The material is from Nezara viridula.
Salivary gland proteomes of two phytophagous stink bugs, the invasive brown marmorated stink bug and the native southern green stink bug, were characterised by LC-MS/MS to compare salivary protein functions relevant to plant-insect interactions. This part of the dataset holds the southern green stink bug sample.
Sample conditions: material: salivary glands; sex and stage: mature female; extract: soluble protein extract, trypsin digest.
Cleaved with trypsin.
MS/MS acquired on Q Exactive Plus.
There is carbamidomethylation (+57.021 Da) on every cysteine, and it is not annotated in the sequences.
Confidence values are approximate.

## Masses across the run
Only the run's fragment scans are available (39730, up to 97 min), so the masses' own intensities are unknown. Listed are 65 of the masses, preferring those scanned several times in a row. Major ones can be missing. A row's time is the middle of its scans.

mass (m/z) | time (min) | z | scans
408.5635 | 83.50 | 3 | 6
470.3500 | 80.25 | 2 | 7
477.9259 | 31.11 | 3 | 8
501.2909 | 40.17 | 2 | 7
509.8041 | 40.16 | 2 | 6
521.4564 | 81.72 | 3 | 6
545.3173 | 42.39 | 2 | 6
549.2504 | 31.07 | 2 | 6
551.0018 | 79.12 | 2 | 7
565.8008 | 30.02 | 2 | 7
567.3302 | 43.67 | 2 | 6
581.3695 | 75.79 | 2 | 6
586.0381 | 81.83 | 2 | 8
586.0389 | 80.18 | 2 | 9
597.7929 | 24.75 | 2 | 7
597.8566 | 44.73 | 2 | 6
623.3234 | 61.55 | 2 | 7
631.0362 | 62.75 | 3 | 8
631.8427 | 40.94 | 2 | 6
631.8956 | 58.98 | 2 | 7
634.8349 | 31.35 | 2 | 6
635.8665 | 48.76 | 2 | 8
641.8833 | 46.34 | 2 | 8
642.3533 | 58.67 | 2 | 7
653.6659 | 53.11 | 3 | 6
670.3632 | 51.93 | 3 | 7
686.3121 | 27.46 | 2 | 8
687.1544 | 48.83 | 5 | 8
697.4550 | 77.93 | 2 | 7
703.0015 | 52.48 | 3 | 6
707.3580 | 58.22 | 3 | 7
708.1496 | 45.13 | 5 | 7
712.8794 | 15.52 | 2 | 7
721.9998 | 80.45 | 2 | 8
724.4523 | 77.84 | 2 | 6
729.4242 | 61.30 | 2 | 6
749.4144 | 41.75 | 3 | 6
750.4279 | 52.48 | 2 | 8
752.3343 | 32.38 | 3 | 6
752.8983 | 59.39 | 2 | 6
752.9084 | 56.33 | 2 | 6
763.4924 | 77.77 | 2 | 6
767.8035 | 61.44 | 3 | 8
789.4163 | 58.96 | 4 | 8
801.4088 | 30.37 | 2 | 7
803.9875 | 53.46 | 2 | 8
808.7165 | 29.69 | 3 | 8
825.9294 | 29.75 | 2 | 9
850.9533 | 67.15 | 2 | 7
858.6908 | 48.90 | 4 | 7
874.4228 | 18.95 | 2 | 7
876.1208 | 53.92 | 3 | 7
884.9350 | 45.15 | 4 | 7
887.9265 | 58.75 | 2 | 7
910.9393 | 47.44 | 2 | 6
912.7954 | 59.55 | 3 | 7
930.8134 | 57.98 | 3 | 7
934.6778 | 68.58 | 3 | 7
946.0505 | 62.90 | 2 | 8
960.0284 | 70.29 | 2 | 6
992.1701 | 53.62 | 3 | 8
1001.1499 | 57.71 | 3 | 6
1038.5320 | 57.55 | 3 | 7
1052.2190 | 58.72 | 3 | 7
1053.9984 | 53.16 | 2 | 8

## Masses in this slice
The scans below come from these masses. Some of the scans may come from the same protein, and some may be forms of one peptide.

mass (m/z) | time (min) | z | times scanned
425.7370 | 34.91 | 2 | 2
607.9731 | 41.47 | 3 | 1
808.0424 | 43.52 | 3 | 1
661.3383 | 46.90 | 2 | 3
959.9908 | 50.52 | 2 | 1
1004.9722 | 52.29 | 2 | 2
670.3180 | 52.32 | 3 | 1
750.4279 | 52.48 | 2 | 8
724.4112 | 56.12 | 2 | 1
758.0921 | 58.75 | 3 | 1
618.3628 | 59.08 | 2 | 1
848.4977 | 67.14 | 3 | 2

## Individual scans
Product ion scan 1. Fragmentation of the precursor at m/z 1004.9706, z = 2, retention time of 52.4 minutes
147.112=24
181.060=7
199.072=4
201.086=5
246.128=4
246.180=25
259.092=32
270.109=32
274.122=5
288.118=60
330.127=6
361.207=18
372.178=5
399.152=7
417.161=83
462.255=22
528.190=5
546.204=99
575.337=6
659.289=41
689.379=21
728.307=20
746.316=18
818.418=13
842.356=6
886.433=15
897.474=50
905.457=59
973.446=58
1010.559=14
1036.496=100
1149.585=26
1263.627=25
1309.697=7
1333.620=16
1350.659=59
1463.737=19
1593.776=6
What each peak is:
147.112 y1
246.180 y2
361.207 y3
462.255 y4
575.337 y5
689.379 y6
818.418 y7
905.457 y8
1036.496 y9
1149.585 y10
1263.627 y11
1350.659 y12
1463.737 y13
288.118 b3
417.161 b4
546.204 b5
659.289 b6
746.316 b7
973.446 b9
1333.620 y12-NH3
199.072 b2-H2O
270.109 b3-H2O
399.152 b4-H2O
528.190 b5-H2O
728.307 b7-H2O
842.356 b8-H2O
201.086 int(AE)
259.092 int(EE)
330.127 int(AEE)
372.178 int(EEL)
Call: [Acetyl]-SSAEELSNIMSENLTDVK [very strong, 99%]
Source protein: Minor histocompatibility antigen H13 (NEZAVI_LOCUS3979, A0A9P0EB66)

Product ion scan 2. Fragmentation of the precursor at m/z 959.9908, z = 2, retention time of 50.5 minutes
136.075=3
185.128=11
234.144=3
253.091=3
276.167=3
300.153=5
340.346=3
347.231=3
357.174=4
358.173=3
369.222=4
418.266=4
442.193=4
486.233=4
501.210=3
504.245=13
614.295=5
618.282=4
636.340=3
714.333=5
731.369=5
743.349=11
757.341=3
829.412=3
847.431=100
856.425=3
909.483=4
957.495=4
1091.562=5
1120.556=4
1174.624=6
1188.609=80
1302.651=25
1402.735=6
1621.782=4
What each peak is:
234.144 y2
347.231 y3
418.266 y4
636.340 y6
847.431 y8
1091.562 y10
1188.609 y11
1302.651 y12
1621.782 y15
185.128 b2
731.369 b7
300.153 int(AID)
357.174 int(AIDG)
501.210 int(PNSMA)
614.295 int(PNSMAL)
Call: LAIDGFNPMIPNSMALSK [very strong, 99%]
Source protein: Strictosidine synthase conserved region domain-containing protein (NEZAVI_LOCUS4862, A0A9P0EHS7)

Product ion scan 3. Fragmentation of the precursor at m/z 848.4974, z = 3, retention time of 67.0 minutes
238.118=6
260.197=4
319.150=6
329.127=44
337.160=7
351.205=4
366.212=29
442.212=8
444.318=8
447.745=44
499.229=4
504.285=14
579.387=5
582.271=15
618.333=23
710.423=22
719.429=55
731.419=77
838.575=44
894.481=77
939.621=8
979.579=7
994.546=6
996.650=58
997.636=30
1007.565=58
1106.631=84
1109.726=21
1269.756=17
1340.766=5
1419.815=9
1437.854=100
What each peak is:
260.197 y2
444.318 y4
838.575 y8
939.621 y9
996.650 y10
1109.726 y11
1269.756 y12
1437.854 y14
719.429 y14(2+)
337.160 b3
618.333 b6
731.419 b7
366.212 b7(2+)
894.481 b8
447.745 b8(2+)
1007.565 b9
504.285 b9(2+)
1106.631 b10
710.423 y14-H2O(2+)
319.150 b3-H2O
329.127 int(PAC)
442.212 int(PACL)
499.229 int(PACLG)
579.387 int(PLAIAL)
Call: HAQPALLYLVPACLGTPLAIALLK [very strong, 99%]
Source protein: Minor histocompatibility antigen H13 (NEZAVI_LOCUS3979, A0A9P0EB66)

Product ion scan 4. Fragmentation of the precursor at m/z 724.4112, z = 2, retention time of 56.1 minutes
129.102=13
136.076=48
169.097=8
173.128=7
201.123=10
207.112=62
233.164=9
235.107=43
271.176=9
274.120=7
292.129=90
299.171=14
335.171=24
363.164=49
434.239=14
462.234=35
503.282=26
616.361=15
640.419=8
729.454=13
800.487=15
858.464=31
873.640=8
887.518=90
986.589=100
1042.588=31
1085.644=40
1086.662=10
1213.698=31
What each peak is:
503.282 y4
616.361 y5
729.454 y6
800.487 y7
887.518 y8
986.589 y9
1085.644 y10
1213.698 y12
235.107 b2
292.129 b3
363.164 b4
462.234 b5
129.102 y1-H2O
274.120 b3-H2O
207.112 a2
335.171 a4
434.239 a5
299.171 int(AGAV)
136.076 Y immonium
Call: YAGAVVSAIINELK [very strong, 99%]
Source protein: Small ribosomal subunit protein mS29 (NEZAVI_LOCUS7430, A0A9P0MGI2)

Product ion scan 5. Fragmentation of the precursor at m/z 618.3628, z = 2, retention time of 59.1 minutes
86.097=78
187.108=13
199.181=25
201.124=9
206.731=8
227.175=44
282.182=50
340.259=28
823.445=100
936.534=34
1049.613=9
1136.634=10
What each peak is:
823.445 y7
936.534 y8
1049.613 y9
1136.634 y10
187.108 b2
282.182 b3-H2O
199.181 int(LL-CO)
201.124 int(SL)
227.175 int(LL)
86.097 L/I immonium
Call: VSLLGSMLFLR [strong, 90%]
Source protein: O-phosphoseryl-tRNA(Sec) selenium transferase (NEZAVI_LOCUS3982, A0A9P0H0Y1)

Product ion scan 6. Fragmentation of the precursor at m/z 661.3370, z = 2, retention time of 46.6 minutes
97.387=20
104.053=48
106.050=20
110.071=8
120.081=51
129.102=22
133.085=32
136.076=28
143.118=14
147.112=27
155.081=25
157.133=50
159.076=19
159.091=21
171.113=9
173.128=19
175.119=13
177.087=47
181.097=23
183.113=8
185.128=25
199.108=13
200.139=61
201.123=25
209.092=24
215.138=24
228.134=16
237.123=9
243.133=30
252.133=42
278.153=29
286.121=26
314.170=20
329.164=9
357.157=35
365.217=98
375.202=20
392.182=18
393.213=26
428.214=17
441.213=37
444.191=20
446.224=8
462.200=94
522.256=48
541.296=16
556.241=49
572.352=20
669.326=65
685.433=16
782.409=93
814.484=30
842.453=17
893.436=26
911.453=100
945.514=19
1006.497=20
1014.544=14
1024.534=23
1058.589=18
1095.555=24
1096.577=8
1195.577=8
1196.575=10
What each peak is:
147.112 y1
278.153 y2
441.213 y3
556.241 y4
669.326 y5
782.409 y6
911.453 y7
1024.534 y8
129.102 y1-H2O
893.436 y7-H2O
209.092 b2-H2O
393.213 b4-H2O
522.256 b5-H2O
199.108 a2
314.170 int(ALE)
392.182 int(IDY)
104.053 M immonium
136.076 Y immonium
Call: EPALEIIDYMK [very strong, 99%]
Source protein: Small ribosomal subunit protein mS29 (NEZAVI_LOCUS7430, A0A9P0MGI2)

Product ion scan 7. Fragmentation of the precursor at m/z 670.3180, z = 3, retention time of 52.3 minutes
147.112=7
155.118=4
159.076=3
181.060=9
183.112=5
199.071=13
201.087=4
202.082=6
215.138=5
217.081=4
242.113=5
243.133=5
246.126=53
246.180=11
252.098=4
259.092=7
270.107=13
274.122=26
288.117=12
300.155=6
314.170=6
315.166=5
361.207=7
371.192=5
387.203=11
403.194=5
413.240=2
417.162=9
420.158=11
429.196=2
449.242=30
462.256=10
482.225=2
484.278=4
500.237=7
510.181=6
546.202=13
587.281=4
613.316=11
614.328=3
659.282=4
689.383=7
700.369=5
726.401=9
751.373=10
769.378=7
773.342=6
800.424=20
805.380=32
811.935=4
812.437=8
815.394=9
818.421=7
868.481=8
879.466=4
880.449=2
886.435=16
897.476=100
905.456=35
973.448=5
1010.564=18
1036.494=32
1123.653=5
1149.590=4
Same neutral mass as scan 1, in a different charge state and at about the same time. Recurring here: that scan's y2, y3, y4, y6, y7, y8, y9 and y10.
What each peak is:
147.112 y1
246.180 y2
361.207 y3
462.256 y4
689.383 y6
818.421 y7
905.456 y8
1036.494 y9
1149.590 y10
217.081 b2
288.117 b3
417.162 b4
546.202 b5
659.282 b6
973.448 b9
800.424 y7-H2O
199.071 b2-H2O
270.107 b3-H2O
315.166 int(LSN)
Call: [Acetyl]-SSAEELSNIMSENLTDVK [very strong, 99%]
Source protein: Minor histocompatibility antigen H13 (NEZAVI_LOCUS3979, A0A9P0EB66)
Likely co-fragmented peptide: CLIEALDAILPPSRPTDK, charge 3, m/z 670.36; its peaks: b2 274.122, b3 387.203, b5 587.281, b6 700.369, b7 815.394, b8 886.435, y8 897.476, y9 1010.564

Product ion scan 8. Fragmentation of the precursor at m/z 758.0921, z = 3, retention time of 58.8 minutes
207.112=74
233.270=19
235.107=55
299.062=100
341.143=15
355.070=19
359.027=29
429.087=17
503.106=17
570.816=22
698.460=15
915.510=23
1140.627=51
What each peak is:
915.510 y8
1140.627 y10
570.816 y10(2+)
235.107 b2
207.112 a2
341.143 int(PQD)
698.460 int(PIKLVF)
Call: SFEAPIKLVFPQDLLEQGLK [weak, 60%]
Source protein: Minor histocompatibility antigen H13 (NEZAVI_LOCUS3979, A0A9P0EB66), if the peptide is right

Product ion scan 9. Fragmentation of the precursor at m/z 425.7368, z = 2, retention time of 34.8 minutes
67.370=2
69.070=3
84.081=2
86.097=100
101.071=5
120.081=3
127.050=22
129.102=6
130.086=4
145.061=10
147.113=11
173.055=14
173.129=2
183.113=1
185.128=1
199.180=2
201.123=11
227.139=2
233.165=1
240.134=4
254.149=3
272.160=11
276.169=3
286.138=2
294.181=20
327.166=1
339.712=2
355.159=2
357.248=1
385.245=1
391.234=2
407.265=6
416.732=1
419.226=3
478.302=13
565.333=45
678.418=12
What each peak is:
147.113 y1
294.181 y2
407.265 y3
478.302 y4
565.333 y5
678.418 y6
339.712 y6(2+)
173.055 b2
286.138 b3
129.102 y1-H2O
130.086 y1-NH3
276.169 y2-H2O
355.159 b4-H2O
145.061 a2
416.732 precursor-H2O(2+)
173.129 int(IS-CO)
183.113 int(IS-H2O)
185.128 int(AL)
201.123 int(IS)
254.149 int(ISA-H2O)
272.160 int(ISA)
385.245 int(ISAL)
419.226 int(SALF)
84.081 K-NH3 immonium
86.097 L/I immonium
120.081 F immonium
Call: GDISALFK [very strong, 99%]
Source protein: Minor histocompatibility antigen H13 (NEZAVI_LOCUS3979, A0A9P0EB66)

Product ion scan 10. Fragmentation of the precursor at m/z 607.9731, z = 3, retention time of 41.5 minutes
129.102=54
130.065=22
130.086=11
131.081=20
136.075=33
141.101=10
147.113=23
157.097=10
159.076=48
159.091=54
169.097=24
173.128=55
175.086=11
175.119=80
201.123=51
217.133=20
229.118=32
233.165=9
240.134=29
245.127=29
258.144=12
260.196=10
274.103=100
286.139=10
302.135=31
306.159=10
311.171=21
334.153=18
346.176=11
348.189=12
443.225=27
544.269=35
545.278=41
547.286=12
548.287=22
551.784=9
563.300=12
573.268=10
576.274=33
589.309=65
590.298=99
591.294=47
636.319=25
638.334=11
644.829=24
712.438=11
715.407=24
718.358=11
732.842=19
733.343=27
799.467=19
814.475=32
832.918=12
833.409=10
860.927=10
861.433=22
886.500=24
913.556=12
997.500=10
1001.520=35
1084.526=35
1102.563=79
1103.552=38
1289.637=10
What each peak is:
147.113 y1
260.196 y2
712.438 y6
799.467 y7
886.500 y8
1001.520 y9
1102.563 y10
551.784 y10(2+)
644.829 y11(2+)
718.358 y12(2+)
860.927 y15(2+)
159.076 b2
274.103 b3
129.102 y1-H2O
130.086 y1-NH3
636.319 y11-NH3(2+)
131.081 a2
286.139 int(GDL)
548.287 int(LFWT)
159.091 W immonium
Call: TGDLFWTDSSTTHLLK [very strong, 99%]
Source protein: Strictosidine synthase conserved region domain-containing protein (NEZAVI_LOCUS4862, A0A9P0EHS7)

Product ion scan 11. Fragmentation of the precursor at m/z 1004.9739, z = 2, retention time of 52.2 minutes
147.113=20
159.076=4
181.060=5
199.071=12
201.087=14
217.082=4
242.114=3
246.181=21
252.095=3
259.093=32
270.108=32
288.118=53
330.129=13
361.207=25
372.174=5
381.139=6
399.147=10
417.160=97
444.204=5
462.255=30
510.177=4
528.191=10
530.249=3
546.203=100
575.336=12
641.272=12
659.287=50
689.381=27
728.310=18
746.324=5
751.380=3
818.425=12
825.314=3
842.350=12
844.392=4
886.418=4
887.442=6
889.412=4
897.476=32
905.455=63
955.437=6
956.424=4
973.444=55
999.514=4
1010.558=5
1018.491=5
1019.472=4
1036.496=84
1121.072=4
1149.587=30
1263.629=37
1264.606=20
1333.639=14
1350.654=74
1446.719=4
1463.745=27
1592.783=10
The same neutral mass as scan 7, in a different charge state and at about the same time. Shared peaks include scan 7's y2, y3, y4, y6, y7, y8, y9 and y10.
What each peak is:
147.113 y1
246.181 y2
361.207 y3
462.255 y4
575.336 y5
689.381 y6
818.425 y7
905.455 y8
1036.496 y9
1149.587 y10
1263.629 y11
1350.654 y12
1463.745 y13
1592.783 y14
217.082 b2
288.118 b3
417.160 b4
546.203 b5
659.287 b6
746.324 b7
973.444 b9
887.442 y8-H2O
1018.491 y9-H2O
1019.472 y9-NH3
1333.639 y12-NH3
1446.719 y13-NH3
199.071 b2-H2O
270.108 b3-H2O
399.147 b4-H2O
528.191 b5-H2O
641.272 b6-H2O
728.310 b7-H2O
842.350 b8-H2O
955.437 b9-H2O
956.424 b9-NH3
159.076 int(SA)
201.087 int(AE)
259.093 int(EE)
330.129 int(AEE)
372.174 int(EEL)
Call: [Acetyl]-SSAEELSNIMSENLTDVK [very strong, 99%]
Source protein: Minor histocompatibility antigen H13 (NEZAVI_LOCUS3979, A0A9P0EB66)

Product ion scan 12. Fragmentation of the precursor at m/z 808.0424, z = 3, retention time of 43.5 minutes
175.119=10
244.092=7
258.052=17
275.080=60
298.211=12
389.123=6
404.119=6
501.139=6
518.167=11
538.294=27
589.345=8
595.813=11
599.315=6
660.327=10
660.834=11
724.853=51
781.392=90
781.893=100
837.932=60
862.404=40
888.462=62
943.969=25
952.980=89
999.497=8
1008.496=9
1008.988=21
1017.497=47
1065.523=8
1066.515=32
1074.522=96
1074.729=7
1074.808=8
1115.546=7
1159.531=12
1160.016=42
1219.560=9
What each peak is:
175.119 y1
589.345 y5
538.294 y9(2+)
595.813 y10(2+)
660.327 y11(2+)
724.853 y12(2+)
781.392 y13(2+)
837.932 y14(2+)
888.462 y15(2+)
952.980 y16(2+)
1017.497 y17(2+)
1074.522 y18(2+)
275.080 b2
389.123 b3
518.167 b4
943.969 y16-H2O(2+)
1008.496 y17-H2O(2+)
1008.988 y17-NH3(2+)
1065.523 y18-H2O(2+)
258.052 b2-NH3
501.139 b4-NH3
244.092 int(NE)
660.834 y11(2+) M+1
781.893 y13(2+) M+1
Call: NCNEETIIEEDICGRPLGFR [very strong, 99%]
Source protein: Strictosidine synthase conserved region domain-containing protein (NEZAVI_LOCUS4862, A0A9P0EHS7)

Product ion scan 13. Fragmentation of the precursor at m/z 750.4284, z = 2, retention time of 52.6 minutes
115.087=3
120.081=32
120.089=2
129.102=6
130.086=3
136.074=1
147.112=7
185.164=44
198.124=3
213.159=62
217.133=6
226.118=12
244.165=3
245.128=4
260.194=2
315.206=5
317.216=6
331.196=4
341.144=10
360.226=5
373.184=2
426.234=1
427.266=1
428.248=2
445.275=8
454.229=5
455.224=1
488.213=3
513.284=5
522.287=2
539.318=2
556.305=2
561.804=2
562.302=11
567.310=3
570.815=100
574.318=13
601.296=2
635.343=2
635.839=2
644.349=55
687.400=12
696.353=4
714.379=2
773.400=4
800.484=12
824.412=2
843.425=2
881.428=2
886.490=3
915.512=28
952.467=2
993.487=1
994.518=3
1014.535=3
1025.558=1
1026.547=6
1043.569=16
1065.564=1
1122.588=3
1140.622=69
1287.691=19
What each peak is:
147.112 y1
260.194 y2
317.216 y3
445.275 y4
574.318 y5
687.400 y6
800.484 y7
915.512 y8
1043.569 y9
522.287 y9(2+)
1140.622 y10
570.815 y10(2+)
1287.691 y11
644.349 y11(2+)
213.159 b2
360.226 b3
129.102 y1-H2O
130.086 y1-NH3
427.266 y4-H2O
428.248 y4-NH3
556.305 y5-H2O
1025.558 y9-H2O
1026.547 y9-NH3
513.284 y9-H2O(2+)
561.804 y10-H2O(2+)
562.302 y10-NH3(2+)
635.343 y11-H2O(2+)
635.839 y11-NH3(2+)
185.164 a2
198.124 int(PQ-CO)
217.133 int(FP-CO)
226.118 int(PQ)
245.128 int(FP)
341.144 int(PQD)
373.184 int(FPQ)
454.229 int(PQDL)
488.213 int(FPQD)
567.310 int(PQDLL)
696.353 int(PQDLLE)
120.081 F immonium
Call: LVFPQDLLEQGLK [very strong, 99%]
Source protein: Minor histocompatibility antigen H13 (NEZAVI_LOCUS3979, A0A9P0EB66)

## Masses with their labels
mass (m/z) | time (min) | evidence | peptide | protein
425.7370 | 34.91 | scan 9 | GDISALFK | Minor histocompatibility antigen H13 (A0A9P0EB66)
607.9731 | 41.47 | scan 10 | TGDLFWTDSSTTHLLK | Strictosidine synthase conserved region domain-containing protein (A0A9P0EHS7)
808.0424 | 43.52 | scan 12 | NCNEETIIEEDICGRPLGFR | Strictosidine synthase conserved region domain-containing protein (A0A9P0EHS7)
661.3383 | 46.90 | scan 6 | EPALEIIDYMK | Small ribosomal subunit protein mS29 (A0A9P0MGI2)
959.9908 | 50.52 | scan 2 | LAIDGFNPMIPNSMALSK | Strictosidine synthase conserved region domain-containing protein (A0A9P0EHS7)
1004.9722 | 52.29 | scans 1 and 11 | [Acetyl]-SSAEELSNIMSENLTDVK | Minor histocompatibility antigen H13 (A0A9P0EB66)
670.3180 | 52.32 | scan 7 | [Acetyl]-SSAEELSNIMSENLTDVK | Minor histocompatibility antigen H13 (A0A9P0EB66)
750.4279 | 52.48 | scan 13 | LVFPQDLLEQGLK | Minor histocompatibility antigen H13 (A0A9P0EB66)
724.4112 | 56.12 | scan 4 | YAGAVVSAIINELK | Small ribosomal subunit protein mS29 (A0A9P0MGI2)
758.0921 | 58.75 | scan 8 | SFEAPIKLVFPQDLLEQGLK (uncertain) | Minor histocompatibility antigen H13 (A0A9P0EB66), if the peptide is right
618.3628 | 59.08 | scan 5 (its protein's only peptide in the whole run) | VSLLGSMLFLR | O-phosphoseryl-tRNA(Sec) selenium transferase (A0A9P0H0Y1) (rests on one peptide)
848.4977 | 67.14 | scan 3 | HAQPALLYLVPACLGTPLAIALLK | Minor histocompatibility antigen H13 (A0A9P0EB66)

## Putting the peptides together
- Scans 1, 3, 7, 9, 11 and 13: 4 peptides of Minor histocompatibility antigen H13 (NEZAVI_LOCUS3979, A0A9P0EB66). These scans cover residues 2-19, 244-256 and 316-347 of its 389 residues. Scan 8 may belong here too.
- Scans 2, 10 and 12: 3 peptides of Strictosidine synthase conserved region domain-containing protein (NEZAVI_LOCUS4862, A0A9P0EHS7). These scans cover residues 108-127, 161-178 and 180-195 of its 405 residues.
- Scans 4 and 6: 2 peptides of Small ribosomal subunit protein mS29 (NEZAVI_LOCUS7430, A0A9P0MGI2). These scans cover residues 341-351 and 479-492 of its 638 residues.